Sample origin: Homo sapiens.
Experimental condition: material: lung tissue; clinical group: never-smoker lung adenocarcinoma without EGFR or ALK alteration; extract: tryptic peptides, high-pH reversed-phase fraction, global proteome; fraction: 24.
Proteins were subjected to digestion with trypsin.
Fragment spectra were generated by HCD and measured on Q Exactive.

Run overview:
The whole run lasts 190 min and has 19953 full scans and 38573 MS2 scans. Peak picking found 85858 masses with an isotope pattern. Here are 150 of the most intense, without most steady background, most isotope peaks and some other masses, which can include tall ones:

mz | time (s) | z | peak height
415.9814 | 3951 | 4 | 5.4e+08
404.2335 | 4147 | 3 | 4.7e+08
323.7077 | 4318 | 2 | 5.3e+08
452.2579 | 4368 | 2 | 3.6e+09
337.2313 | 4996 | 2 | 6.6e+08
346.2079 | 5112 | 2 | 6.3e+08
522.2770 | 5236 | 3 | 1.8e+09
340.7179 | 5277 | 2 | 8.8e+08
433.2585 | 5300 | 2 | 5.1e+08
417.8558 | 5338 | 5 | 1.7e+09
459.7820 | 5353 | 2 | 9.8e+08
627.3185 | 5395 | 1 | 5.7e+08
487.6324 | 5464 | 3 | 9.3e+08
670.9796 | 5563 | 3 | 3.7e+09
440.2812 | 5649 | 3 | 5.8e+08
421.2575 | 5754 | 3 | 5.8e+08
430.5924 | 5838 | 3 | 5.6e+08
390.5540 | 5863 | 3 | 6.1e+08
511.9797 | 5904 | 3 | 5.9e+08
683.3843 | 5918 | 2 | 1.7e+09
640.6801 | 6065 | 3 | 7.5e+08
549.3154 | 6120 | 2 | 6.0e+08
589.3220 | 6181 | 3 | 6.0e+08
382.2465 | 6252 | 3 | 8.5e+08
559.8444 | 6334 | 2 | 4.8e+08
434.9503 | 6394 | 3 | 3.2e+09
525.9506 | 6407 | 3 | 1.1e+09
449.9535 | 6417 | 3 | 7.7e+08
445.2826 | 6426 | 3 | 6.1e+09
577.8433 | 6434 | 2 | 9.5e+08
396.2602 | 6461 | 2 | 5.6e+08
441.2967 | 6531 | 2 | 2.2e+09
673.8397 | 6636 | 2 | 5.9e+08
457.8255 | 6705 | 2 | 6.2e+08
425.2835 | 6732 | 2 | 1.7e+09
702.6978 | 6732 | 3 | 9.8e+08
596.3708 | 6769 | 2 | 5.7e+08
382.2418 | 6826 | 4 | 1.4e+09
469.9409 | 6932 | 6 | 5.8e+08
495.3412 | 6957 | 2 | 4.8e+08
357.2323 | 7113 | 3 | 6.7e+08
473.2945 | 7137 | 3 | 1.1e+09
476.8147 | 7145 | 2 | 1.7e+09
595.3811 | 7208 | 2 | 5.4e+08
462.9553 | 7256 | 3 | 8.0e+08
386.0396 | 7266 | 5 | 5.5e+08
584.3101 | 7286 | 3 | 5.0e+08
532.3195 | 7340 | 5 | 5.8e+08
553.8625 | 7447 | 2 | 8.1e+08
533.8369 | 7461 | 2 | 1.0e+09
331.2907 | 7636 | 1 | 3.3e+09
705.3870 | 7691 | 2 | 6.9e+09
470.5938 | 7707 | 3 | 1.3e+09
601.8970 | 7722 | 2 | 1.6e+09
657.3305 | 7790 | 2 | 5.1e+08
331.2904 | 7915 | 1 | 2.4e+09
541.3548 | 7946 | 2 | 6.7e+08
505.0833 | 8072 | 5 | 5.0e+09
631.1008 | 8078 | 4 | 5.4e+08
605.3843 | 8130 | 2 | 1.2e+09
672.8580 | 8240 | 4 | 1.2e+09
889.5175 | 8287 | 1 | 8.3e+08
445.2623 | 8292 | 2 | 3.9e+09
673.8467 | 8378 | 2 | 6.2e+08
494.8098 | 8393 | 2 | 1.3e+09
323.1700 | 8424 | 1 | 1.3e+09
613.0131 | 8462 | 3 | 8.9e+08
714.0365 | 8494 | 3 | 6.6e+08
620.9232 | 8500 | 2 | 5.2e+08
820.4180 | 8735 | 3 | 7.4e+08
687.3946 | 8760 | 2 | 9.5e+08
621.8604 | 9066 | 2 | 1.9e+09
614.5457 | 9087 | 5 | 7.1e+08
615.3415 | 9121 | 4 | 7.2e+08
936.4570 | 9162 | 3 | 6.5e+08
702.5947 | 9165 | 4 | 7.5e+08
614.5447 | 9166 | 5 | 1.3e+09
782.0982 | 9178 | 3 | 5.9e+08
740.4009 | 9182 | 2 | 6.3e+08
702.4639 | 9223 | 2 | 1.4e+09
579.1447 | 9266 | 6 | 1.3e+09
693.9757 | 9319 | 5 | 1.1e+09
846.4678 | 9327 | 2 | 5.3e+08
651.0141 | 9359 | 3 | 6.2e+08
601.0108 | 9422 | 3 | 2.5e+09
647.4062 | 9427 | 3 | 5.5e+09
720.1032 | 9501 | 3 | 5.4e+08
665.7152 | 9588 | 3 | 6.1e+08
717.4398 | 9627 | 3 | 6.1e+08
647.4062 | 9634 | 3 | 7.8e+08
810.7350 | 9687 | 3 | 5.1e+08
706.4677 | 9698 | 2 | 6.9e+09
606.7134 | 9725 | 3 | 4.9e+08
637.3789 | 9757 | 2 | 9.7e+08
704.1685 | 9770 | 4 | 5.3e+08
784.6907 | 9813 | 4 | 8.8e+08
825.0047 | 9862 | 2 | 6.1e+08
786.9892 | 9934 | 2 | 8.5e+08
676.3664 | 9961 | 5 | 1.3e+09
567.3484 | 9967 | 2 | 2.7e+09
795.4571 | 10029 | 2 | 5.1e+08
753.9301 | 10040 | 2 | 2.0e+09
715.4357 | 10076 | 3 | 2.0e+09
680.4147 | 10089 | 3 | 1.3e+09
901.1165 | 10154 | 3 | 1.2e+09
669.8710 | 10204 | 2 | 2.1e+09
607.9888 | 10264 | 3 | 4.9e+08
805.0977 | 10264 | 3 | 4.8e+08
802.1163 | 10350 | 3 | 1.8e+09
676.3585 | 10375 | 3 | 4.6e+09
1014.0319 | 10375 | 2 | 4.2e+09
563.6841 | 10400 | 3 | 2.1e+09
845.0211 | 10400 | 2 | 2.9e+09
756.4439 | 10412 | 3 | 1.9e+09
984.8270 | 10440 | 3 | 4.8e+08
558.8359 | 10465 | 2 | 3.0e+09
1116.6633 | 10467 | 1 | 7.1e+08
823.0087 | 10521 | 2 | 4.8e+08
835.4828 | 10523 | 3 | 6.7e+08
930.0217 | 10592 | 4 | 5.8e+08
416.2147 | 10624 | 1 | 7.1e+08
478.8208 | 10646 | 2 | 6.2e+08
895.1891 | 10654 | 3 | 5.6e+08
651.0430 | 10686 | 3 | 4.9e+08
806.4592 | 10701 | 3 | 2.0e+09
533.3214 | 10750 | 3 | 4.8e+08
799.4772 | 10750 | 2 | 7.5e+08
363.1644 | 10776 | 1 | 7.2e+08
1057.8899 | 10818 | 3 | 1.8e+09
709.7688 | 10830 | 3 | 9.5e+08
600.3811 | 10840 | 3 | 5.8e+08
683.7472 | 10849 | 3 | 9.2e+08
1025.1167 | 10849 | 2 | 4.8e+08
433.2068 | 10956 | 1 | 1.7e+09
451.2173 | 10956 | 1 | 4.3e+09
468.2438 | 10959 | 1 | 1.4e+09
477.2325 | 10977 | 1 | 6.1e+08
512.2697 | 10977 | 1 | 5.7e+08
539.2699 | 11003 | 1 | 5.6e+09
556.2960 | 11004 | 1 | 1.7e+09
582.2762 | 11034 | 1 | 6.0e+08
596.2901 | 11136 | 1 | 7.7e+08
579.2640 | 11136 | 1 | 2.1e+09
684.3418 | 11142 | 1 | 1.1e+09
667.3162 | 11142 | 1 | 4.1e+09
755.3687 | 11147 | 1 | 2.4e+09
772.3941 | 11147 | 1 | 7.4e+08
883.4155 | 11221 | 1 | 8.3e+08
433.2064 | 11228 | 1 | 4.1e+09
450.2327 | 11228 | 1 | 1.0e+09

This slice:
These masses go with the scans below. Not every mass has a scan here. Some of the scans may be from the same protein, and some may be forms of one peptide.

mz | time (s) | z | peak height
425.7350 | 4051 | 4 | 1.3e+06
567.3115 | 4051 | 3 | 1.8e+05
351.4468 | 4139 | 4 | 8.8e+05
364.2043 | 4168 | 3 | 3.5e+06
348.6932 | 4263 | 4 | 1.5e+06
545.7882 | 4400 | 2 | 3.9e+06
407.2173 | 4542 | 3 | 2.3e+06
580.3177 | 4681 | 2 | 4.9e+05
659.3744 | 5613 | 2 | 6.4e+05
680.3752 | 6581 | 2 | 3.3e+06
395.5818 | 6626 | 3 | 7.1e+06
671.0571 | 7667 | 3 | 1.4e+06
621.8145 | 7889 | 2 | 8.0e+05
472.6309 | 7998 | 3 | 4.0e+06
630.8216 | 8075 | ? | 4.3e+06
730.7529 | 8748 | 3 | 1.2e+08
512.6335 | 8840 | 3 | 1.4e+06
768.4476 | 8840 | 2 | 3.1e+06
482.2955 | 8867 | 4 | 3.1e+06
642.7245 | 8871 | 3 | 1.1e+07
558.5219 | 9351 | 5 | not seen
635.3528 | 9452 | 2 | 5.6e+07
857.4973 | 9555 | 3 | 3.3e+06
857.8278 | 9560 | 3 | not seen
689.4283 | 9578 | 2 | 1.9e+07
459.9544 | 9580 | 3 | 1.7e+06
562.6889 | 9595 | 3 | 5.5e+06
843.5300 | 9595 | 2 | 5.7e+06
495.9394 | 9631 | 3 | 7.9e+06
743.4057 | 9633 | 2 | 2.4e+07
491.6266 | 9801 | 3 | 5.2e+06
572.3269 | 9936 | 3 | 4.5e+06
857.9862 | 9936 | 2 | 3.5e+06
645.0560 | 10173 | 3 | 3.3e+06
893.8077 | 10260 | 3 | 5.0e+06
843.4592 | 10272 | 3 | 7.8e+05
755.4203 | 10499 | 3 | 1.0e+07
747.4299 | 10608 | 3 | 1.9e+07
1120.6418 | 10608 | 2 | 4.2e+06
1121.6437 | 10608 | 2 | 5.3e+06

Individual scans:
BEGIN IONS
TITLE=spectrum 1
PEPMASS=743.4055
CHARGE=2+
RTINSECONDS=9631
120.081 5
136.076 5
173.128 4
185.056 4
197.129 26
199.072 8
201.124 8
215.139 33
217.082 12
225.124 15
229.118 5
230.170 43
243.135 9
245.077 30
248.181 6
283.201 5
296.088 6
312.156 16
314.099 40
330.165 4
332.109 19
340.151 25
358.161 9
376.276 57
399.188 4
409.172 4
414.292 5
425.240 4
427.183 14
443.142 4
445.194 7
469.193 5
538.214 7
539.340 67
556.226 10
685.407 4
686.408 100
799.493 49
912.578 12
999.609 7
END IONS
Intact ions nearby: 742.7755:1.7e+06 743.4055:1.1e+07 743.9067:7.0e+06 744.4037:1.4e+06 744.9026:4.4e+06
Best candidate: EIDESLIFYK[TMT6plex], 0.99
From: Mesothelin (MSLN, Q13421)
Annotation: 686.408 (y(3)), 539.340 (y(2)), 376.276 (y(1)), 799.493 (y(4)), 230.170 (intact tag), 314.099 (DES-18 internal), 215.139 (a(2)), 245.077 (DE internal), 340.151 (b(3)-18), 332.109 (DES internal), 225.124 (b(2)-18), 912.578 (y(5)), 217.082 (ES internal), 556.226 (b(5)-18), 243.135 (b(2)), 358.161 (b(3)), 201.124 (SL internal), 199.072 (ES-18 internal), 999.609 (y(6)), 445.194 (IDES internal), 469.193 (b(4)-18), 136.076 (Imm-Y), 229.118 (ID internal), 120.081 (Imm-F), 173.128 (SL-28 internal), 330.165 (a(3))

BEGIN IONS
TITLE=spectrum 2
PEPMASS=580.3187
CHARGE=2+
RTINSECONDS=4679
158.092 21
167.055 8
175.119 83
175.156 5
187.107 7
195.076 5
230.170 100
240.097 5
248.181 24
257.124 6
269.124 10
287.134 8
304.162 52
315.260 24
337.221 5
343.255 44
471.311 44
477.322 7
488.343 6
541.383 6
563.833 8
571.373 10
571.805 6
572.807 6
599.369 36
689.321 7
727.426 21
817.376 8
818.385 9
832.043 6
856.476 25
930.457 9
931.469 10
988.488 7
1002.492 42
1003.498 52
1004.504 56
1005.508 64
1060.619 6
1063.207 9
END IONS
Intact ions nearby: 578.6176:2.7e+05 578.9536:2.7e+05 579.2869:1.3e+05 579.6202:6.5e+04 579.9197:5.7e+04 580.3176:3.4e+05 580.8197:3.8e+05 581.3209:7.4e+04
Best candidate: [TMT6plex]-LQQQEER, 0.99
From: A-kinase anchor protein 17A (AKAP17A, Q02040)
Annotation: 230.170 (intact tag), 175.119 (y(1)), 304.162 (y(2)), 343.255 (b(1)), 471.311 (b(2)), 599.369 (b(3)), 856.476 (b(5)), 315.260 (a(1)), 158.092 (y(1)-17), 727.426 (b(4)), 571.373 (a(3)), 287.134 (y(2)-17), 817.376 (y(6)), 689.321 (y(5)), 571.805 (precursor-17^2), 257.124 (QQ internal)

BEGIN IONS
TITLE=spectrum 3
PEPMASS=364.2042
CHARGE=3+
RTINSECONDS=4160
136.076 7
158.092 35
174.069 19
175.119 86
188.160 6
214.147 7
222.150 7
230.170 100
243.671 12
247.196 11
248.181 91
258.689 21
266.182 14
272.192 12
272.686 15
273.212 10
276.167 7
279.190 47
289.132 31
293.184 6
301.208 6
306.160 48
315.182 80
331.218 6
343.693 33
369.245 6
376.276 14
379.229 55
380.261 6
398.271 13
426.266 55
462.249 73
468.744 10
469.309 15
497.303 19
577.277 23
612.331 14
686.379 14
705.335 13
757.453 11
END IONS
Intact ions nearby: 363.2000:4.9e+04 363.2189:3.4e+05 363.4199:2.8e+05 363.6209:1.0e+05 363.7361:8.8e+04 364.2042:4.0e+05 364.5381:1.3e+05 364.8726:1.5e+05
Best candidate: [TMT6plex]-RGADGVMR, 0.99
From: Phosphatidylinositol-binding clathrin assembly protein (PICALM, Q13492)
Annotation: 230.170 (intact tag), 175.119 (y(1)), 315.182 (b(4)^2), 462.249 (y(4)), 426.266 (b(2)-17), 306.160 (y(2)), 158.092 (y(1)-17), 343.693 (b(5)^2), 289.132 (y(2)-17), 577.277 (y(5)), 497.303 (b(3)-17), 686.379 (b(5)), 612.331 (b(4)-17), 705.335 (y(7)), 222.150 (b(2)^2)

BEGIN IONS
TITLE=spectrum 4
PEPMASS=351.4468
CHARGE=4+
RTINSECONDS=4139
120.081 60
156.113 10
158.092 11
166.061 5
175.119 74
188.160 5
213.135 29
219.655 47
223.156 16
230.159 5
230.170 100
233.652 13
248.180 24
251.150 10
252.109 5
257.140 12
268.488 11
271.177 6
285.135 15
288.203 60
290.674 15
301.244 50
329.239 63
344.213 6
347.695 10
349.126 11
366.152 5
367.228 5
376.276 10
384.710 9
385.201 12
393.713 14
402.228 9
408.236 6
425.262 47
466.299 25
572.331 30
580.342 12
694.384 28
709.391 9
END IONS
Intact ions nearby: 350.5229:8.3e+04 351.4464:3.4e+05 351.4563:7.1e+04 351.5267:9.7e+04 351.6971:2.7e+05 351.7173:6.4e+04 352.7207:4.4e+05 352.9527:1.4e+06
Best candidate: [TMT6plex]-VHNNHFHIR, 0.99
From: Actin-binding LIM protein 3 (ABLIM3, O94929)
Annotation: 230.170 (intact tag), 175.119 (y(1)), 329.239 (b(1)), 120.081 (Imm-F), 288.203 (y(2)), 301.244 (a(1)), 425.262 (y(3)), 572.331 (y(4)), 213.135 (y(3)^2), 694.384 (b(4)), 466.299 (b(2)), 223.156 (HI-28 internal), 290.674 (b(3)^2), 285.135 (HF internal), 233.652 (b(2)^2), 580.342 (b(3)), 257.140 (HF-28 internal), 158.092 (y(1)-17), 251.150 (HI internal), 347.695 (b(4)^2), 709.391 (y(5)), 408.236 (y(3)-17), 271.177 (y(2)-17), 366.152 (HNN internal), 252.109 (HN internal)

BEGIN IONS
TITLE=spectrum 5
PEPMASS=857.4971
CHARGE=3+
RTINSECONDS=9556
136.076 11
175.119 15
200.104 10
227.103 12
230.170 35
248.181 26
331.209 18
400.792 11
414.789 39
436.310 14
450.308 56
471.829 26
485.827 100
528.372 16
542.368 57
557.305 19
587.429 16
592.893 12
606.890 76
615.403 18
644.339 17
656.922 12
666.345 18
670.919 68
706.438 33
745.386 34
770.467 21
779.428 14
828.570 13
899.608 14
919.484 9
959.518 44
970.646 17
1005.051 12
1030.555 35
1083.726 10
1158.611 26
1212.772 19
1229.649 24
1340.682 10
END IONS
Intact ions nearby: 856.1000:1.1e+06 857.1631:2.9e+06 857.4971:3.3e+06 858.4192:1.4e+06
Best candidate: [TMT6plex]-K[TMT6plex]LQAALEQAQATLTSPEVGR isolated at M+1, 0.99
From: Nesprin-1 (SYNE1, Q8NF91)
Annotation: 485.827 (b(5)^2), 606.890 (b(7)^2), 670.919 (b(8)^2), 542.368 (b(6)^2), 450.308 (b(4)^2), 959.518 (y(9)), 414.789 (b(3)^2), 1030.555 (y(10)), 230.170 (intact tag), 745.386 (y(7)), 706.438 (b(9)^2), 1158.611 (y(11)), 1229.649 (y(12)), 770.467 (b(10)^2), 1212.772 (b(7)), 557.305 (y(5)), 331.209 (y(3)), 970.646 (b(5)), 644.339 (y(6)), 587.429 (b(1)), 175.119 (y(1)), 899.608 (b(4)), 828.570 (b(3)), 227.103 (PE internal), 1083.726 (b(6)), 200.104 (QA internal), 1340.682 (y(13)-17)

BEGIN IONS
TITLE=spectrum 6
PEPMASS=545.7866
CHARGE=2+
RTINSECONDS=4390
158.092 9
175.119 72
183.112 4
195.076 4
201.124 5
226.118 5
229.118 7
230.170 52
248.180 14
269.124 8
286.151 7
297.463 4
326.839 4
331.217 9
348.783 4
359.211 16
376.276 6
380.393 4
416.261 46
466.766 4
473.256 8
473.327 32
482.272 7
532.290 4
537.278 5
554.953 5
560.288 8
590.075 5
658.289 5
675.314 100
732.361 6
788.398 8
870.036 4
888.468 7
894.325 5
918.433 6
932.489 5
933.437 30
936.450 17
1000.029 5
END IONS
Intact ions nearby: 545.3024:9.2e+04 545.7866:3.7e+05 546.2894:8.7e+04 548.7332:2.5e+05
Best candidate: [TMT6plex]-ENSDLQR, 0.98
From: Plasmalemma vesicle-associated protein (PLVAP, Q9BX97)
Annotation: 675.314 (b(4)), 175.119 (y(1)), 230.170 (intact tag), 416.261 (y(3)), 359.211 (b(1)), 331.217 (a(1)), 158.092 (y(1)-17), 560.288 (b(3)), 473.256 (b(2)), 788.398 (b(5)), 286.151 (y(2)-17), 229.118 (DL internal), 732.361 (y(6)), 537.278 (precursor-17^2), 201.124 (DL-28 internal), 658.289 (b(4)-17), 532.290 (a(3))

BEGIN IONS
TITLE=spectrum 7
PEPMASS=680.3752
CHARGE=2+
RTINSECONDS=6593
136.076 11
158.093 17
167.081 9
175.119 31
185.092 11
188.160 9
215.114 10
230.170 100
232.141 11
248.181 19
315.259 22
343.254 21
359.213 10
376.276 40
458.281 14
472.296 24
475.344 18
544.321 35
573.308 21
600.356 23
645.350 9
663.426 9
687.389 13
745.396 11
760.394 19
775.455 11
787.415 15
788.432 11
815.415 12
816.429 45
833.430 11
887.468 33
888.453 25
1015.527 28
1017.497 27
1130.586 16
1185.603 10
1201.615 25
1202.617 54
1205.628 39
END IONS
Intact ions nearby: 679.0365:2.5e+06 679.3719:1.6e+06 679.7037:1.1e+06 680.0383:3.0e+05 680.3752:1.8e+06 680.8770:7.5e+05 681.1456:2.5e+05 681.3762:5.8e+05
Best candidate: [TMT6plex]-LEQSEAQLGR, 0.99
From: COP9 signalosome complex subunit 5 (COPS5, Q92905)
Annotation: 230.170 (intact tag), 816.429 (b(5)), 544.321 (y(5)), 887.468 (b(6)), 175.119 (y(1)), 1015.527 (b(7)), 1017.497 (y(9)), 888.453 (y(8)), 472.296 (b(2)), 600.356 (b(3)), 315.259 (a(1)), 343.254 (b(1)), 760.394 (y(7)), 158.093 (y(1)-17), 687.389 (b(4)), 232.141 (y(2)), 788.432 (a(5)), 215.114 (y(2)-17)

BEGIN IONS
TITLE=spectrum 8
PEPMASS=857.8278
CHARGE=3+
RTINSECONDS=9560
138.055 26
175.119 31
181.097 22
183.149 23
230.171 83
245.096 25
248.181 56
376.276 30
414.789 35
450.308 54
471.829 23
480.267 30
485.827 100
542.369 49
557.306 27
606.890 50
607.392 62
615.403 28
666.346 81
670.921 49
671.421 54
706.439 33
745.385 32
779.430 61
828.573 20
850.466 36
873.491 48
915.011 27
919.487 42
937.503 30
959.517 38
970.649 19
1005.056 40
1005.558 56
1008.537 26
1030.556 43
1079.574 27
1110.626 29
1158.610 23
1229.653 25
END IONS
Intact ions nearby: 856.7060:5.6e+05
Best candidate: [TMT6plex]-K[TMT6plex]LQAALEQAQATLTSPEVGR isolated at M+2, 0.99
From: Nesprin-1 (SYNE1, Q8NF91)
Annotation: 485.827 (b(5)^2), 230.171 (intact tag), 607.392 (b(7)^2 iso1), 450.308 (b(4)^2), 671.421 (b(8)^2 iso1), 606.890 (b(7)^2), 670.921 (b(8)^2), 542.369 (b(6)^2), 1030.556 (y(10)), 959.517 (y(9)), 414.789 (b(3)^2), 706.439 (b(9)^2), 745.385 (y(7)), 175.119 (y(1)), 480.267 (y(9)^2), 557.306 (y(5)), 1229.653 (y(12)), 1158.610 (y(11)), 828.573 (b(3)), 970.649 (b(5))

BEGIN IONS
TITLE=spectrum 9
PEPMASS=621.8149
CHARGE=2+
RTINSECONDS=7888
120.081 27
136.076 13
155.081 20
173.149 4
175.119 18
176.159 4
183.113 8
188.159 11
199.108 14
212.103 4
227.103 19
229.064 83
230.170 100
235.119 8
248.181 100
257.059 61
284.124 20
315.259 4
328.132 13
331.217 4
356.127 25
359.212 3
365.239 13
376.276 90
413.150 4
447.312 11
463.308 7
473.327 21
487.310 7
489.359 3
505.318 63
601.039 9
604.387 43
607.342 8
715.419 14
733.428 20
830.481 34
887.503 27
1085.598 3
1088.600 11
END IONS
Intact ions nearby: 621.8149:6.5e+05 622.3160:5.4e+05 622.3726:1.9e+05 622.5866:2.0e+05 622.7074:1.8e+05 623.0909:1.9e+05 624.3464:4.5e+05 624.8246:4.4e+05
Best candidate: none found

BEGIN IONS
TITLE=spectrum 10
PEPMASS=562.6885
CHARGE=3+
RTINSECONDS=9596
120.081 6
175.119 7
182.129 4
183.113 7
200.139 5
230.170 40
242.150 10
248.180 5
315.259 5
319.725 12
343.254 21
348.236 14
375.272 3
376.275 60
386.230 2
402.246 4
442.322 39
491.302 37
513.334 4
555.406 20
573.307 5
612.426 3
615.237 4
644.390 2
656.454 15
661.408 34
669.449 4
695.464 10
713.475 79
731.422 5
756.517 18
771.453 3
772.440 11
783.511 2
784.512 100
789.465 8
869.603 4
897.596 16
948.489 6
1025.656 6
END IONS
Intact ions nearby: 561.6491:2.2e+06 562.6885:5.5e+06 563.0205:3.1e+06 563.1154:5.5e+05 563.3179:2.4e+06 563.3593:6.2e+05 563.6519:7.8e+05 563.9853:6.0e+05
Best candidate: [TMT6plex]-LVLTGAIQVADK[TMT6plex], 0.99
From: Myotubularin (MTM1, Q13496)
Annotation: 784.512 (b(6)), 713.475 (b(5)), 376.275 (y(1)), 230.170 (intact tag), 442.322 (b(2)), 491.302 (y(2)), 661.408 (y(4)), 343.254 (b(1)), 555.406 (b(3)), 756.517 (a(6)), 897.596 (b(7)), 656.454 (b(4)), 772.440 (y(5)-17), 695.464 (b(5)-18), 242.150 (IQ internal), 789.465 (y(5)), 1025.656 (b(8)), 315.259 (a(1)), 869.603 (a(7)), 771.453 (y(5)-18), 386.230 (y(5)-18^2)

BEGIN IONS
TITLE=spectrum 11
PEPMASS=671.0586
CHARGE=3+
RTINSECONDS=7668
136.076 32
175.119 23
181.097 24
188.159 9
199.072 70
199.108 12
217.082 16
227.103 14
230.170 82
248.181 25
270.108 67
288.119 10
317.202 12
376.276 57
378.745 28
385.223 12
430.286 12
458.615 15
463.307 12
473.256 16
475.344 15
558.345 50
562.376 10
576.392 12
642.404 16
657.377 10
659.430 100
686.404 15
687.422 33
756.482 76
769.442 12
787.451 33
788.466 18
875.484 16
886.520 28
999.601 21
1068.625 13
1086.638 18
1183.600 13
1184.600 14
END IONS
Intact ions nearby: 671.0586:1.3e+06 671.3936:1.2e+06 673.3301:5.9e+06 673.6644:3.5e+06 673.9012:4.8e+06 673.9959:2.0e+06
Best candidate: [TMT6plex]-SLQQTVLSHEPSVK[TMT6plex], 0.99
From: Nesprin-1 (SYNE1, Q8NF91)
Annotation: 659.430 (y(4)), 230.170 (intact tag), 376.276 (y(1)), 558.345 (b(3)), 787.451 (b(5)), 886.520 (b(6)), 999.601 (b(7)), 1086.638 (b(8)), 788.466 (y(5)), 642.404 (y(4)-17), 475.344 (y(2)), 686.404 (b(4)), 227.103 (EP internal), 1068.625 (b(8)-18), 430.286 (b(2)), 199.108 (EP-28 internal), 317.202 (b(1)), 769.442 (b(5)-18), 562.376 (y(3))

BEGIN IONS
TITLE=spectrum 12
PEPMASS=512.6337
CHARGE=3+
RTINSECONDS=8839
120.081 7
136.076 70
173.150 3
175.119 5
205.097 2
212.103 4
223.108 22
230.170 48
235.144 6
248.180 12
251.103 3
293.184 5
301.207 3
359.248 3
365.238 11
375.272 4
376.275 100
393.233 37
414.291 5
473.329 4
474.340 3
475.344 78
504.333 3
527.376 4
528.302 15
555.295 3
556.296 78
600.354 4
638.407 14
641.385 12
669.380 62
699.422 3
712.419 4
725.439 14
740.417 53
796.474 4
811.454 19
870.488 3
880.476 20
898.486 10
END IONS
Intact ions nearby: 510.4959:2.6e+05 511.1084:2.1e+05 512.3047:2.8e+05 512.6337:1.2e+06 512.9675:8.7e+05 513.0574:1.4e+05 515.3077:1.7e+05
Best candidate: [TMT6plex]-YYIAASYVK[TMT6plex], 0.99
From: Gamma-glutamyl hydrolase (GGH, Q92820)
Annotation: 376.275 (y(1)), 556.296 (b(2)), 475.344 (y(2)), 136.076 (Imm-Y), 669.380 (b(3)), 740.417 (b(4)), 230.170 (intact tag), 393.233 (b(1)), 223.108 (SY-28 internal), 880.476 (b(6)-18), 811.454 (b(5)), 528.302 (a(2)), 638.407 (y(3)), 725.439 (y(4)), 641.385 (a(3)), 365.238 (a(1)), 898.486 (b(6)), 796.474 (y(5)), 712.419 (a(4)), 870.488 (a(6)), 359.248 (y(1)-17), 251.103 (SY internal)

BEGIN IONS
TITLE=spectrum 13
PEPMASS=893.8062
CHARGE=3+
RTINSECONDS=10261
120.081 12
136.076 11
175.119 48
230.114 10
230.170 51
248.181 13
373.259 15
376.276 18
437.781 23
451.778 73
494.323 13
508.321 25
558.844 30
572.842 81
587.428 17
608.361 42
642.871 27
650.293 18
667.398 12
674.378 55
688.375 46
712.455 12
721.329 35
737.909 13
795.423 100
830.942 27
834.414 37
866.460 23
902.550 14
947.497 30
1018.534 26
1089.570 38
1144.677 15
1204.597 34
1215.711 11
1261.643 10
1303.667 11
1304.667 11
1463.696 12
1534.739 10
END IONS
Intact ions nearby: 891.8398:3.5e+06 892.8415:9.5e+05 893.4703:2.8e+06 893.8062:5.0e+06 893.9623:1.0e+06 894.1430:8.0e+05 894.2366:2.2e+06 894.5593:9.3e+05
Best candidate: [TMT6plex]-K[TMT6plex]WELEAC[Carbamidomethyl]VDAALLATQMDR isolated at M+1, 0.99
From: Mesothelin (MSLN, Q13421)
Annotation: 795.423 (b(9)^2), 572.842 (b(5)^2), 451.778 (b(3)^2), 230.170 (intact tag), 175.119 (y(1)), 688.375 (b(7)^2), 608.361 (b(6)^2), 1089.570 (y(10)), 834.414 (y(7)), 721.329 (y(6)), 1204.597 (y(11)), 947.497 (y(8)), 830.942 (b(10)^2), 1018.534 (y(9)), 508.321 (b(4)^2), 866.460 (b(11)^2), 650.293 (y(5)), 587.428 (b(1)), 1144.677 (b(5)), 902.550 (b(3)), 737.909 (b(8)^2), 1463.696 (y(13)), 1304.667 (y(12) iso1), 1215.711 (b(6)), 1303.667 (y(12)), 1534.739 (y(14)), 230.114 (TQ internal)

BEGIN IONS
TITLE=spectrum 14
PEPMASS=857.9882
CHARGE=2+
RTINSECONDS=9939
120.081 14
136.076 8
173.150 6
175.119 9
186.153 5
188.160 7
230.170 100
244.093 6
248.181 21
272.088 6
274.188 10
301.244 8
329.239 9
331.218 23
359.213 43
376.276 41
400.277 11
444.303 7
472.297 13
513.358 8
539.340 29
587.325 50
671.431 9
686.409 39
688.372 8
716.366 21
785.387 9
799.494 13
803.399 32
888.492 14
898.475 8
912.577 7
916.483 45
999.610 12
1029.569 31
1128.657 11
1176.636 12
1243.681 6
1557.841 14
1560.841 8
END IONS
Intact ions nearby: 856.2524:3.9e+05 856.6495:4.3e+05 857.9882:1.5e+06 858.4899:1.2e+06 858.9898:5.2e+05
Against scan 1, the neutral mass is about 229.17 Da heavier. Shared peaks include that scan's y(1), y(2), y(3), y(4), y(5) and y(6). Moved by the same mass: that scan's b(2) to 472.297, b(3) to 587.325.
Best candidate: [TMT6plex]-EIDESLIFYK[TMT6plex], 0.99
From: Mesothelin (MSLN, Q13421)
Annotation: 230.170 (intact tag), 587.325 (b(3)), 916.483 (b(6)), 359.213 (b(1)), 376.276 (y(1)), 686.409 (y(3)), 803.399 (b(5)), 1029.569 (b(7)), 539.340 (y(2)), 331.218 (a(1)), 716.366 (b(4)), 888.492 (a(6)), 120.081 (Imm-F), 799.494 (y(4)), 472.297 (b(2)), 1176.636 (b(8)), 999.610 (y(6)), 1128.657 (y(7)), 785.387 (b(5)-18), 898.475 (b(6)-18), 136.076 (Imm-Y), 688.372 (a(4)), 912.577 (y(5)), 444.303 (a(2)), 1243.681 (y(8))

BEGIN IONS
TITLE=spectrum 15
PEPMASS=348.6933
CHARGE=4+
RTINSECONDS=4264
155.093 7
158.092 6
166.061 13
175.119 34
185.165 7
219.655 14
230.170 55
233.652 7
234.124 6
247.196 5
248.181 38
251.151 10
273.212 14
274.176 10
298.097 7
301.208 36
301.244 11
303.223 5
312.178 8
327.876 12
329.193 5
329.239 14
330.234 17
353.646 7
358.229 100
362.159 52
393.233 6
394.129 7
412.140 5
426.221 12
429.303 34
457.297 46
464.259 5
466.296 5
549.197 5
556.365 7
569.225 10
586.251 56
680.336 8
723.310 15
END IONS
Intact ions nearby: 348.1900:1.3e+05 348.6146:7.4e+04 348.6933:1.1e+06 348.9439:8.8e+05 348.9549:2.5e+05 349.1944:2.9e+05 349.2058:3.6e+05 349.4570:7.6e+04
Best candidate: [TMT6plex]-AGVVIHC[Carbamidomethyl]NHR, 0.99
From: Polyprenal reductase (SRD5A3, Q9H8P0)
Annotation: 358.229 (b(2)), 586.251 (y(4)), 230.170 (intact tag), 362.159 (y(5)^2), 457.297 (b(3)), 301.208 (b(1)), 175.119 (y(1)), 429.303 (a(3)), 330.234 (a(2)), 723.310 (y(5)), 273.212 (a(1)), 426.221 (y(3)), 569.225 (y(4)-17), 251.151 (IH internal), 312.178 (y(2)), 353.646 (y(5)-17^2), 556.365 (b(4)), 298.097 (HC[Carbamidomethyl] internal), 158.092 (y(1)-17), 549.197 (HC[Carbamidomethyl]NH internal), 412.140 (HC[Carbamidomethyl]N internal)

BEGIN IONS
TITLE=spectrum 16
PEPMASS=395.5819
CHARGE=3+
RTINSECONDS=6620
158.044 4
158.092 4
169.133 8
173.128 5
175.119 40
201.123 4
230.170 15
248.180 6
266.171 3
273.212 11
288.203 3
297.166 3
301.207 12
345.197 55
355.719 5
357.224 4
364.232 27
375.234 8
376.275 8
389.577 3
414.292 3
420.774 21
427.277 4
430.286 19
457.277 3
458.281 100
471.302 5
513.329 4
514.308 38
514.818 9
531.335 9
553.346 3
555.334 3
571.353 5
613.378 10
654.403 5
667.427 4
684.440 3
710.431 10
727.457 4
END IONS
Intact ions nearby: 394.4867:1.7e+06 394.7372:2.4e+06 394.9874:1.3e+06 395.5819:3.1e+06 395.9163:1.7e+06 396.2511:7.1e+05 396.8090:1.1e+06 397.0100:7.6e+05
Best candidate: [TMT6plex]-DLPVSLRR, 0.99
From: Angiotensin-converting enzyme (ACE, P12821)
Annotation: 458.281 (b(2)), 345.197 (b(1)), 175.119 (y(1)), 514.308 (y(4)-17), 364.232 (y(6)^2), 420.774 (y(7)^2), 430.286 (a(2)), 230.170 (intact tag), 613.378 (y(5)-17), 710.431 (y(6)-17), 531.335 (y(4)), 654.403 (b(4)), 173.128 (SL-28 internal), 355.719 (y(6)-17^2), 158.092 (y(1)-17), 201.123 (SL internal), 357.224 (SLR internal), 513.329 (y(4)-18), 427.277 (y(3)-17), 727.457 (y(6)), 553.346 (PVSLR internal), 389.577 (precursor-18^3), 555.334 (b(3)), 266.171 (y(4)^2)

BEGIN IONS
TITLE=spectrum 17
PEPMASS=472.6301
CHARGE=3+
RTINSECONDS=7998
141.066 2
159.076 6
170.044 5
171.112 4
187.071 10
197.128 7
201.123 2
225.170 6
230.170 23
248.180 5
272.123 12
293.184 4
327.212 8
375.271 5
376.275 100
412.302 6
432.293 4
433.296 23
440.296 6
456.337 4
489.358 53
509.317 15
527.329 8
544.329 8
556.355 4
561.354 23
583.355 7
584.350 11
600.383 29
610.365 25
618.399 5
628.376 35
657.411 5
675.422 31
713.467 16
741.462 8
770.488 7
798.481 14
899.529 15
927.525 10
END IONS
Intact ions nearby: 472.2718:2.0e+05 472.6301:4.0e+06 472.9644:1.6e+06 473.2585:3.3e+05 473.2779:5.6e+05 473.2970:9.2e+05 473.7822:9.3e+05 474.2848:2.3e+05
Best candidate: RLGLSTLGELK[TMT6plex], 0.99
From: Tumor protein D54 (TPD52L2, O43399)
Annotation: 376.275 (y(1)), 489.358 (y(2)), 628.376 (b(6)), 675.422 (y(4)), 600.383 (a(6)), 610.365 (b(6)-18), 230.170 (intact tag), 713.467 (a(7)), 899.529 (a(9)), 509.317 (b(5)-18), 798.481 (b(8)), 927.525 (b(9)), 187.071 (GE internal), 327.212 (b(3)), 741.462 (b(7)), 527.329 (b(5)), 770.488 (y(5)-18), 159.076 (GE-28 internal), 412.302 (a(4)), 440.296 (b(4)), 618.399 (y(3)), 657.411 (y(4)-18), 171.112 (LG internal), 201.123 (LS internal)

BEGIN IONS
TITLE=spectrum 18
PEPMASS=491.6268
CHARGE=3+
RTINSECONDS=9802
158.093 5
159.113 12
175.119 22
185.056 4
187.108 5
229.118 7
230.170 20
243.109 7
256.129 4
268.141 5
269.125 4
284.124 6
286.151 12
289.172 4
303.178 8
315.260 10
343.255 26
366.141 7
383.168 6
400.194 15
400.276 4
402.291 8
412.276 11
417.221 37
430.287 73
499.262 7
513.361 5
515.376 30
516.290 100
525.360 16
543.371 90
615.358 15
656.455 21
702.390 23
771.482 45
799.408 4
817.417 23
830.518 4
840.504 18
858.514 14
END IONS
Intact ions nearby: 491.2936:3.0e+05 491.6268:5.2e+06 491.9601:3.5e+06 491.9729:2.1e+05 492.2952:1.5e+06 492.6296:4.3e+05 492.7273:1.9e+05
Best candidate: [TMT6plex]-LSLLDSVVNQR, 0.99
From: Nesprin-1 (SYNE1, Q8NF91)
Annotation: 516.290 (y(4)), 543.371 (b(3)), 430.287 (b(2)), 771.482 (b(5)), 417.221 (y(3)), 515.376 (a(3)), 343.255 (b(1)), 702.390 (y(6)), 817.417 (y(7)), 175.119 (y(1)), 656.455 (b(4)), 230.170 (intact tag), 840.504 (b(6)-18), 525.360 (b(3)-18), 615.358 (y(5)), 400.194 (y(3)-17), 858.514 (b(6)), 159.113 (SV-28 internal), 286.151 (y(2)-17), 412.276 (b(2)-18), 315.260 (a(1)), 402.291 (a(2)), 303.178 (y(2)), 243.109 (NQ internal), 499.262 (y(4)-17), 229.118 (LD internal), 158.093 (y(1)-17), 187.108 (SV internal), 799.408 (y(7)-18), 830.518 (a(6))

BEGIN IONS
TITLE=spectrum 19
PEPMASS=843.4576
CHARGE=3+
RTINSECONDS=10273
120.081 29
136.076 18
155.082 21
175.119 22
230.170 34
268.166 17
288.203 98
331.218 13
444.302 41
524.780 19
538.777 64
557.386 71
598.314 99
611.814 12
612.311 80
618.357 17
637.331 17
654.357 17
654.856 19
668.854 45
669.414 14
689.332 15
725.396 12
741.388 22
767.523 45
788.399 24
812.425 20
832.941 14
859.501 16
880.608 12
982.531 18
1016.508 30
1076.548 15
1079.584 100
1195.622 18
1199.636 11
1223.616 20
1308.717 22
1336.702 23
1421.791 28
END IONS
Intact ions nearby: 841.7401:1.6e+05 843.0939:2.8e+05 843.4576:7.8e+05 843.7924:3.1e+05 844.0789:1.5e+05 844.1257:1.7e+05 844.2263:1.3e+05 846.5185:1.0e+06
Best candidate: [TMT6plex]-FRWENNFLIPGLASGPPDLR, 0.99
From: Rab3 GTPase-activating protein catalytic subunit (RAB3GAP1, Q15042)
Annotation: 1079.584 (y(11)), 288.203 (y(2)), 612.311 (b(7)^2), 538.777 (b(6)^2), 668.854 (b(8)^2), 230.170 (intact tag), 120.081 (Imm-F), 1336.702 (b(8)), 741.388 (y(7)), 175.119 (y(1)), 155.082 (PG internal), 1223.616 (b(7)), 812.425 (y(8)), 1195.622 (a(7)), 982.531 (y(10)), 654.357 (y(6)), 268.166 (IPG internal), 637.331 (y(6)-17), 1076.548 (b(6)), 725.396 (b(9)^2)

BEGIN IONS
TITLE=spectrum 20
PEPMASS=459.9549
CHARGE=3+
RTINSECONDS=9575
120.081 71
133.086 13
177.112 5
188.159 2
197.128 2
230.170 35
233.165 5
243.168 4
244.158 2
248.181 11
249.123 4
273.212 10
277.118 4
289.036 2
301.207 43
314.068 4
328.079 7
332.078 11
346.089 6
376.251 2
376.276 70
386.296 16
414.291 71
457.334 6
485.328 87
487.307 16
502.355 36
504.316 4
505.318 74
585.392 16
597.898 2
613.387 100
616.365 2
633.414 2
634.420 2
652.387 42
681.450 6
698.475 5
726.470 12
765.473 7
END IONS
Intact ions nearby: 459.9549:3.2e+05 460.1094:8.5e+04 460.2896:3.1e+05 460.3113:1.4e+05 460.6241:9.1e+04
Best candidate: [TMT6plex]-AIAQLFEK[TMT6plex], 0.99
From: Tyrosine-protein phosphatase non-receptor type 12 (PTPN12, Q05209)
Annotation: 613.387 (b(4)), 485.328 (b(3)), 505.318 (y(2)), 414.291 (b(2)), 120.081 (Imm-F), 376.276 (y(1)), 301.207 (b(1)), 652.387 (y(3)), 230.170 (intact tag), 487.307 (y(2)-18), 386.296 (a(2)), 585.392 (a(4)), 726.470 (b(5)), 273.212 (a(1)), 765.473 (y(4)), 457.334 (a(3)), 698.475 (a(5)), 249.123 (FE-28 internal), 277.118 (FE internal), 244.158 (y(2)-18^2)

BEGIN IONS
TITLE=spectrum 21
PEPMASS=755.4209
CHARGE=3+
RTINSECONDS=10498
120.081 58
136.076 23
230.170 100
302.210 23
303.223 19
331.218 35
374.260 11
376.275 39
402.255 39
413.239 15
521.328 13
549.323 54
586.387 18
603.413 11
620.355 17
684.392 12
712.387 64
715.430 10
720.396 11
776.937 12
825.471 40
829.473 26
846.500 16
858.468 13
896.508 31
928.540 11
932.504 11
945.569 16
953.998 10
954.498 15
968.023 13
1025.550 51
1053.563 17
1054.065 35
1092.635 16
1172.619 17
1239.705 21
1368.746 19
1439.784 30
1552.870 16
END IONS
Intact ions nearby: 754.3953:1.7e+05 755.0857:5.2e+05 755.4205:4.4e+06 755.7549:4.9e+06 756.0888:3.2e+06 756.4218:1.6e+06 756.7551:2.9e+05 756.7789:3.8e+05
Best candidate: [TMT6plex]-TAFYLAEFFVNEARK[TMT6plex], 0.99
From: Gamma-glutamyl hydrolase (GGH, Q92820)
Annotation: 230.170 (intact tag), 712.387 (b(4)), 120.081 (Imm-F), 549.323 (b(3)), 1025.550 (b(7)), 825.471 (b(5)), 376.275 (y(1)), 402.255 (b(2)), 331.218 (b(1)), 896.508 (b(6)), 1439.784 (y(10)), 829.473 (y(5)-17), 136.076 (Imm-Y), 302.210 (y(3)^2), 1239.705 (y(8)), 1368.746 (y(9)), 303.223 (a(1)), 586.387 (y(3)-17), 620.355 (y(8)^2), 1172.619 (b(8)), 945.569 (y(6)), 1552.870 (y(11)), 1092.635 (y(7)), 846.500 (y(5)), 521.328 (a(3)), 858.468 (y(12)^2), 776.937 (y(11)^2), 684.392 (a(4)), 374.260 (a(2)), 928.540 (y(6)-17), 720.396 (y(10)^2), 603.413 (y(3)), 715.430 (y(4)-17)

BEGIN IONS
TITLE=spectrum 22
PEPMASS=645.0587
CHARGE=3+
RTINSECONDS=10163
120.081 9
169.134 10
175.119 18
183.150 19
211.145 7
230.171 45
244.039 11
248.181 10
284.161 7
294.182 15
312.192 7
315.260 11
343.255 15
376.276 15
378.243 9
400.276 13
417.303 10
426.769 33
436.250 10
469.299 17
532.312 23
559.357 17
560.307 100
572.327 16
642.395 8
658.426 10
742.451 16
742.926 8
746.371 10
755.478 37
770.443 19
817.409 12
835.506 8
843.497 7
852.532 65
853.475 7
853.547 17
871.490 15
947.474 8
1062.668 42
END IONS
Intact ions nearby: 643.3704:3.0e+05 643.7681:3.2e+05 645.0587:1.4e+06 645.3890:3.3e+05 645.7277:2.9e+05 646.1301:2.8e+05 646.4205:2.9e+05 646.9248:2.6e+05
Best candidate: [TMT6plex]-IGC[Carbamidomethyl]PLTPLPPVSIAIR, 0.90
From: Rab3 GTPase-activating protein catalytic subunit (RAB3GAP1, Q15042)
Annotation: 560.307 (b(3)), 852.532 (y(8)), 230.171 (intact tag), 1062.668 (y(10)), 755.478 (y(7)), 426.769 (y(8)^2), 532.312 (a(3)), 183.150 (PL-28 internal), 770.443 (b(5)), 175.119 (y(1)), 559.357 (y(5)), 742.451 (a(5)), 871.490 (b(6)), 294.182 (PPV internal), 343.255 (b(1)), 400.276 (b(2)), 315.260 (a(1)), 658.426 (y(6)), 378.243 (y(7)^2), 835.506 (y(8)-17), 211.145 (PL internal), 843.497 (a(6)), 312.192 (PLT internal), 284.161 (PVS internal), 853.475 (b(6)-18)

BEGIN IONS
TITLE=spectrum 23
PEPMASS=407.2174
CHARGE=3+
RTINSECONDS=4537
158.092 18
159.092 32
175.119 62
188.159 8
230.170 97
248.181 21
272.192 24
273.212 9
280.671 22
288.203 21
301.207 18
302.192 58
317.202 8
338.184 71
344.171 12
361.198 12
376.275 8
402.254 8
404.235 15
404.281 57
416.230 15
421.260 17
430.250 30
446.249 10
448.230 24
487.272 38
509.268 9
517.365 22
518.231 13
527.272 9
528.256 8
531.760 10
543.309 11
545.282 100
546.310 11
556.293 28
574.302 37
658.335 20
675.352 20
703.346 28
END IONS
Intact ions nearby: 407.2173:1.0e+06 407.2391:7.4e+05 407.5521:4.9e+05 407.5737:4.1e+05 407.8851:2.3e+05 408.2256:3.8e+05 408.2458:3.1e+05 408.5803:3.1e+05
Best candidate: [TMT6plex]-SSRDPSWR, 0.99
From: Mesothelin (MSLN, Q13421)
Annotation: 545.282 (y(4)), 230.170 (intact tag), 338.184 (b(4)^2), 175.119 (y(1)), 159.092 (Imm-W), 448.230 (y(3)), 280.671 (b(3)^2), 658.335 (b(4)-17), 158.092 (y(1)-17), 404.235 (b(2)), 344.171 (y(2)-17), 361.198 (y(2)), 543.309 (b(3)-17), 527.272 (y(4)-18), 317.202 (b(1)), 528.256 (y(4)-17)

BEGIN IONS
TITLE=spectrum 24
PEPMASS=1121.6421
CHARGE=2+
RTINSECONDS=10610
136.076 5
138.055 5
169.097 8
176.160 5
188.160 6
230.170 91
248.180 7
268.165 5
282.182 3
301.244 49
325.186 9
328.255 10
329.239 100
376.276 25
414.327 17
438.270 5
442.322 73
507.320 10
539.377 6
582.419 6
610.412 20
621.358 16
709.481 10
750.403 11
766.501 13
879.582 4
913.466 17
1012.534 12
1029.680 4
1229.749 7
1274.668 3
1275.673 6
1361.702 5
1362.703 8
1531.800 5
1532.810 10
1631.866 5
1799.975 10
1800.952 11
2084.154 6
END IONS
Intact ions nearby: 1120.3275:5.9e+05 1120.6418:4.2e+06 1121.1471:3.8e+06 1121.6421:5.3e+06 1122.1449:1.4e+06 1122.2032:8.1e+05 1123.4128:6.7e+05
Best candidate: [TMT6plex]-VLPAVGISYVVYENMK[TMT6plex] isolated at M+2, 0.99
From: Mitochondrial adenyl nucleotide antiporter SLC25A24 (SLC25A24, Q6NUK1)
Annotation: 329.239 (b(1)), 230.170 (intact tag), 442.322 (b(2)), 301.244 (a(1)), 376.276 (y(1)), 610.412 (b(4)), 913.466 (y(5)), 414.327 (a(2)), 621.358 (y(3)), 766.501 (b(6)), 1012.534 (y(6)), 750.403 (y(4)), 709.481 (b(5)), 1532.810 (y(11) iso1), 507.320 (y(2)), 325.186 (PAVG internal), 169.097 (PA internal), 1362.703 (y(9) iso1), 582.419 (a(4)), 539.377 (b(3)), 1275.673 (y(8) iso1), 1361.702 (y(9)), 136.076 (Imm-Y), 268.165 (PAV internal), 438.270 (PAVGI internal), 1531.800 (y(11)), 879.582 (b(7)), 1274.668 (y(8)), 282.182 (LPA internal)

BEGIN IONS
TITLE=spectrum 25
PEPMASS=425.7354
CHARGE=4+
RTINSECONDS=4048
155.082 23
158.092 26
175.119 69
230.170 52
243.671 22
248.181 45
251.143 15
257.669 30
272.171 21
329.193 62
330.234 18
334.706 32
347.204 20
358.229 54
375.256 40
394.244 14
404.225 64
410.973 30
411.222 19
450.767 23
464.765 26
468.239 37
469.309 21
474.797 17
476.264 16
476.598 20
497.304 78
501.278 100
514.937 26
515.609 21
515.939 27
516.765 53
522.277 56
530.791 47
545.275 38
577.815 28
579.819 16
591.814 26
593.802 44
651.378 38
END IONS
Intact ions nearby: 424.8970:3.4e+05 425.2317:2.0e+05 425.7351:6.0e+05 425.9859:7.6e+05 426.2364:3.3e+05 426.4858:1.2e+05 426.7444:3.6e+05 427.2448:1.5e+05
Best candidate: [TMT6plex]-QRPGPYDRPGTAR, 0.99
From: Heterogeneous nuclear ribonucleoprotein F (HNRNPF, P52597)
Annotation: 501.278 (y(5)), 497.304 (b(2)-17), 175.119 (y(1)), 404.225 (y(4)), 329.193 (y(6)^2), 522.277 (b(7)^2), 358.229 (b(1)), 516.765 (y(9)^2), 230.170 (intact tag), 593.802 (y(11)^2), 651.378 (b(4)-17), 545.275 (y(10)^2), 468.239 (y(8)^2), 334.706 (b(4)^2), 257.669 (b(2)^2), 158.092 (y(1)-17), 464.765 (b(6)^2), 591.814 (b(8)-17^2), 155.082 (PG internal), 347.204 (y(3)), 330.234 (a(1)), 251.143 (y(5)^2)

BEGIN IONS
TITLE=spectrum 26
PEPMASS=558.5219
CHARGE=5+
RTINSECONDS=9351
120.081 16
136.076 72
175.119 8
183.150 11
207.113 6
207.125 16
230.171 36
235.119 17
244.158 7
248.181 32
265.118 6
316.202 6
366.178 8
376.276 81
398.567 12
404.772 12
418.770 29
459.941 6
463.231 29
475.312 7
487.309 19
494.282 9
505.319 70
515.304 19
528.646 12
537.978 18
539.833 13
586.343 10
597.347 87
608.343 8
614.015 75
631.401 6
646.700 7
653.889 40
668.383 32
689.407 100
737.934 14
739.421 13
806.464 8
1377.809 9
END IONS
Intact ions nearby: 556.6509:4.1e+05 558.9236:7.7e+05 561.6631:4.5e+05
Best candidate: [TMT6plex]-RVTIHLEDLAPHLDPLAYEK[TMT6plex], 0.99
From: Nesprin-1 (SYNE1, Q8NF91)
Annotation: 689.407 (b(10)^2), 597.347 (b(8)^2), 376.276 (y(1)), 614.015 (b(14)^3), 136.076 (Imm-Y), 505.319 (y(2)), 653.889 (b(9)^2), 230.171 (intact tag), 668.383 (y(3)), 418.770 (b(5)^2), 463.231 (PHLD internal), 487.309 (y(2)-18), 537.978 (b(12)^3), 235.119 (PH internal), 207.125 (PH-28 internal), 737.934 (b(11)^2), 539.833 (b(7)^2), 739.421 (y(4)), 398.567 (b(8)^3), 1377.809 (b(10)), 366.178 (HLD internal), 806.464 (b(12)^2), 475.312 (b(6)^2), 244.158 (y(2)-18^2), 459.941 (b(10)^3)

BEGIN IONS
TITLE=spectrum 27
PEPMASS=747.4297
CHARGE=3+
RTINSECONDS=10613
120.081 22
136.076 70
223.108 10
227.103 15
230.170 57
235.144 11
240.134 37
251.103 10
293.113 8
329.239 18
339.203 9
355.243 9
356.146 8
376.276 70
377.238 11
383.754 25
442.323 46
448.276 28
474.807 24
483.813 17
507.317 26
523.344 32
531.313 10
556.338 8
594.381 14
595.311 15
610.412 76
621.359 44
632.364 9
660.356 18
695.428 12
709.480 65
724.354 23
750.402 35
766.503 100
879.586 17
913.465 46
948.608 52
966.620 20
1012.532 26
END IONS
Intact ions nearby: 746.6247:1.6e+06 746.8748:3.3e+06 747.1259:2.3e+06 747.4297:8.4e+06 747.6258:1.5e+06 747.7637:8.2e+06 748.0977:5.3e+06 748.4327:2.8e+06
Best candidate: [TMT6plex]-VLPAVGISYVVYENMK[TMT6plex], 0.99
From: Mitochondrial adenyl nucleotide antiporter SLC25A24 (SLC25A24, Q6NUK1)
Annotation: 766.503 (b(6)), 610.412 (b(4)), 376.276 (y(1)), 136.076 (Imm-Y), 709.480 (b(5)), 230.170 (intact tag), 948.608 (b(8)-18), 442.323 (b(2)), 913.465 (y(5)), 621.359 (y(3)), 750.402 (y(4)), 507.317 (y(2)), 1012.532 (y(6)), 966.620 (b(8)), 329.239 (b(1)), 879.586 (b(7)), 251.103 (SY internal), 223.108 (SY-28 internal), 293.113 (YE internal)

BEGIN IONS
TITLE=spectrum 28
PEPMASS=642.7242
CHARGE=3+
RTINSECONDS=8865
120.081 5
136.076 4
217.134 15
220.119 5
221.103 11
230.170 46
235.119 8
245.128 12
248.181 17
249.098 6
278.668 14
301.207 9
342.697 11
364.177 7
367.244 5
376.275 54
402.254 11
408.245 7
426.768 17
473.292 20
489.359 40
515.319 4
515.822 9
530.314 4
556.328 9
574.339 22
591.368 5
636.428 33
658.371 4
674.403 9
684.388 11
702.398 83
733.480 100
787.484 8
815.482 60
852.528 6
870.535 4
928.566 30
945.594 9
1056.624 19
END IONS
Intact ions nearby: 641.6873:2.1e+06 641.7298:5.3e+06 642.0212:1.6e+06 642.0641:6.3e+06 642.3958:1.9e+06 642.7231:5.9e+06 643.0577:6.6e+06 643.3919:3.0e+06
Best candidate: [TMT6plex]-ATATQLLQHPFIK[TMT6plex], 0.99
From: Serine/threonine-protein kinase 3 (STK3, Q13188)
Annotation: 733.480 (y(4)), 702.398 (b(5)), 815.482 (b(6)), 376.275 (y(1)), 230.170 (intact tag), 489.359 (y(2)), 636.428 (y(3)), 928.566 (b(7)), 574.339 (b(4)), 473.292 (b(3)), 1056.624 (b(8)), 217.134 (PF-28 internal), 245.128 (PF internal), 684.388 (b(5)-18), 402.254 (b(2)), 301.207 (b(1)), 674.403 (a(5)), 556.328 (b(4)-18), 787.484 (a(6)), 235.119 (HP internal), 367.244 (y(4)^2), 120.081 (Imm-F), 870.535 (y(5))

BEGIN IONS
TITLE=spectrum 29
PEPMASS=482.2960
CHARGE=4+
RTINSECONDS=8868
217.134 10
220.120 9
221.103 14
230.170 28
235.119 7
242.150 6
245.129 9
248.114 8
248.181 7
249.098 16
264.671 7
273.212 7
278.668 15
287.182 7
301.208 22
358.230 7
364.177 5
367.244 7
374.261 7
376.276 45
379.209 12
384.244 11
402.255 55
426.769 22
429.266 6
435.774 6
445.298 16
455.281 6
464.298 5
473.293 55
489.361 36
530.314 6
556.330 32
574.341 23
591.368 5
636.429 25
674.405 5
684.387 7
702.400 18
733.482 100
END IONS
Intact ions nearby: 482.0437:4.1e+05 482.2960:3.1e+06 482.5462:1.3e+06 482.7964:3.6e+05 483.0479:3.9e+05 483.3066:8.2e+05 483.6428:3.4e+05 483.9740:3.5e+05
Same neutral mass as scan 28, at another charge and at about the same time. Recurring here: that scan's b(3), b(4), b(5), y(1), y(2), y(3), y(4) and y(4)^2.
Best candidate: [TMT6plex]-ATATQLLQHPFIK[TMT6plex], 0.99
From: Serine/threonine-protein kinase 3 (STK3, Q13188)
Annotation: 733.482 (y(4)), 473.293 (b(3)), 402.255 (b(2)), 376.276 (y(1)), 489.361 (y(2)), 556.330 (b(4)-18), 230.170 (intact tag), 636.429 (y(3)), 574.341 (b(4)), 301.208 (b(1)), 702.400 (b(5)), 445.298 (a(3)), 379.209 (LQH internal), 384.244 (b(2)-18), 217.134 (PF-28 internal), 245.129 (PF internal), 367.244 (y(4)^2), 374.261 (a(2)), 684.387 (b(5)-18), 235.119 (HP internal), 273.212 (a(1)), 435.774 (y(5)^2), 455.281 (b(3)-18), 242.150 (QL internal), 674.405 (a(5))

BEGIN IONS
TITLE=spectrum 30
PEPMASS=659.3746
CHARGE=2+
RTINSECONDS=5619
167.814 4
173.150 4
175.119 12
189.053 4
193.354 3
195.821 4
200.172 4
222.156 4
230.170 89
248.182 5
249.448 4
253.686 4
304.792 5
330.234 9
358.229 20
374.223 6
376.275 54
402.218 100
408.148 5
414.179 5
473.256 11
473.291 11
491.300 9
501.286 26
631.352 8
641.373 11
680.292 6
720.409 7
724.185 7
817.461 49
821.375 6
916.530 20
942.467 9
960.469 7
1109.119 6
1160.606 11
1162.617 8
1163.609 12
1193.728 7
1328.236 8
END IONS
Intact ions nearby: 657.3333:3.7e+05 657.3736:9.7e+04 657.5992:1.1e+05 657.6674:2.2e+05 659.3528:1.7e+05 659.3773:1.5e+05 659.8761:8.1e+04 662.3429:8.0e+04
Best candidate: [TMT6plex]-GDVPTQDK[TMT6plex], 0.95
From: Nesprin-1 (SYNE1, Q8NF91)
Annotation: 402.218 (b(2)), 230.170 (intact tag), 376.275 (y(1)), 817.461 (y(5)), 501.286 (b(3)), 916.530 (y(6)), 473.291 (a(3)), 942.467 (b(7)), 491.300 (y(2)), 720.409 (y(4)), 374.223 (a(2))

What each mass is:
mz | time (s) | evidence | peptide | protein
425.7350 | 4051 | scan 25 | [TMT6plex]-QRPGPYDRPGTAR | HNRNPF
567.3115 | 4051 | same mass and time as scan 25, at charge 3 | [TMT6plex]-QRPGPYDRPGTAR | HNRNPF
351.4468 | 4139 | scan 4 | [TMT6plex]-VHNNHFHIR | ABLIM3
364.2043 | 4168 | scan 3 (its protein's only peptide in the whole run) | [TMT6plex]-RGADGVMR | PICALM (rests on one peptide)
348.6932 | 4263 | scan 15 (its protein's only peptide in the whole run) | [TMT6plex]-AGVVIHC[Carbamidomethyl]NHR | SRD5A3 (rests on one peptide)
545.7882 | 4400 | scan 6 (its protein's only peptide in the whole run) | [TMT6plex]-ENSDLQR | PLVAP (rests on one peptide)
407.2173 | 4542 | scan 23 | [TMT6plex]-SSRDPSWR | MSLN
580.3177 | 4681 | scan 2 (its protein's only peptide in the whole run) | [TMT6plex]-LQQQEER | AKAP17A (rests on one peptide)
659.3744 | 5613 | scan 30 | [TMT6plex]-GDVPTQDK[TMT6plex] | SYNE1
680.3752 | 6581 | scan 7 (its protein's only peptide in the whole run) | [TMT6plex]-LEQSEAQLGR | COPS5 (rests on one peptide)
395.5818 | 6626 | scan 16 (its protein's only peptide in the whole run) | [TMT6plex]-DLPVSLRR | ACE (rests on one peptide)
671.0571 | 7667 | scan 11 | [TMT6plex]-SLQQTVLSHEPSVK[TMT6plex] | SYNE1
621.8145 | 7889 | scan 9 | unlabelled | -
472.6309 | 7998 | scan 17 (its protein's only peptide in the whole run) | RLGLSTLGELK[TMT6plex] | TPD52L2 (rests on one peptide)
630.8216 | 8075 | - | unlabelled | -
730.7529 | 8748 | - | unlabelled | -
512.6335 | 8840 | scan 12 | [TMT6plex]-YYIAASYVK[TMT6plex] | GGH
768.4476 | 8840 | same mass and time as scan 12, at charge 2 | [TMT6plex]-YYIAASYVK[TMT6plex] | GGH
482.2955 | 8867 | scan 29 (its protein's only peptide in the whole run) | [TMT6plex]-ATATQLLQHPFIK[TMT6plex] | STK3 (rests on one peptide)
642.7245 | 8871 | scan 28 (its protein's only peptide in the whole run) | [TMT6plex]-ATATQLLQHPFIK[TMT6plex] | STK3 (rests on one peptide)
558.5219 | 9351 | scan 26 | [TMT6plex]-RVTIHLEDLAPHLDPLAYEK[TMT6plex] | SYNE1
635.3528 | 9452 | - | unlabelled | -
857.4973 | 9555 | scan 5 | [TMT6plex]-K[TMT6plex]LQAALEQAQATLTSPEVGR isolated at M+1 | SYNE1
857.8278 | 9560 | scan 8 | [TMT6plex]-K[TMT6plex]LQAALEQAQATLTSPEVGR isolated at M+2 | SYNE1
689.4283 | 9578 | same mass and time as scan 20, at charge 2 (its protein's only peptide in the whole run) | [TMT6plex]-AIAQLFEK[TMT6plex] | PTPN12 (rests on one peptide)
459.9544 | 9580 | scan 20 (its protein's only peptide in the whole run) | [TMT6plex]-AIAQLFEK[TMT6plex] | PTPN12 (rests on one peptide)
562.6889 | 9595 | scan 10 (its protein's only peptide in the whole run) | [TMT6plex]-LVLTGAIQVADK[TMT6plex] | MTM1 (rests on one peptide)
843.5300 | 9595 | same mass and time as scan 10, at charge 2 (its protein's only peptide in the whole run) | [TMT6plex]-LVLTGAIQVADK[TMT6plex] | MTM1 (rests on one peptide)
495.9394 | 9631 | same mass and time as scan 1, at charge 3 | EIDESLIFYK[TMT6plex] | MSLN
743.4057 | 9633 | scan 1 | EIDESLIFYK[TMT6plex] | MSLN
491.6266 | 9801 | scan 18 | [TMT6plex]-LSLLDSVVNQR | SYNE1
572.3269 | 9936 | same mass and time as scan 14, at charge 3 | [TMT6plex]-EIDESLIFYK[TMT6plex] | MSLN
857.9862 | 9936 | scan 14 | [TMT6plex]-EIDESLIFYK[TMT6plex] | MSLN
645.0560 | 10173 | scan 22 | [TMT6plex]-IGC[Carbamidomethyl]PLTPLPPVSIAIR | RAB3GAP1
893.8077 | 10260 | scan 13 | [TMT6plex]-K[TMT6plex]WELEAC[Carbamidomethyl]VDAALLATQMDR isolated at M+1 | MSLN
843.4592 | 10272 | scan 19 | [TMT6plex]-FRWENNFLIPGLASGPPDLR | RAB3GAP1
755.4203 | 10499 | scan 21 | [TMT6plex]-TAFYLAEFFVNEARK[TMT6plex] | GGH
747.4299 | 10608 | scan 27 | [TMT6plex]-VLPAVGISYVVYENMK[TMT6plex] | SLC25A24
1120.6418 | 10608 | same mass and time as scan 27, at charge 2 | [TMT6plex]-VLPAVGISYVVYENMK[TMT6plex] | SLC25A24
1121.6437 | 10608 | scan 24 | [TMT6plex]-VLPAVGISYVVYENMK[TMT6plex] isolated at M+2 | SLC25A24

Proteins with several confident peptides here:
- Scans 1, 13, 14 and 23: 3 peptides of Mesothelin (MSLN, Q13421). These scans cover residues 275-282 and 310-338 of its 630 residues.
- Scans 5, 8, 11, 18, 26 and 30: 5 peptides of Nesprin-1 (SYNE1, Q8NF91). These scans cover residues 3861-3874, 4834-4853, 5643-5662, 6341-6348 and 6465-6475 of its 8797 residues.
- Scans 12 and 21: 2 peptides of Gamma-glutamyl hydrolase (GGH, Q92820). These scans cover residues 54-62 and 267-281 of its 318 residues.
- Scans 19 and 22: 2 peptides of Rab3 GTPase-activating protein catalytic subunit (RAB3GAP1, Q15042). These scans cover residues 216-231 and 490-509 of its 981 residues.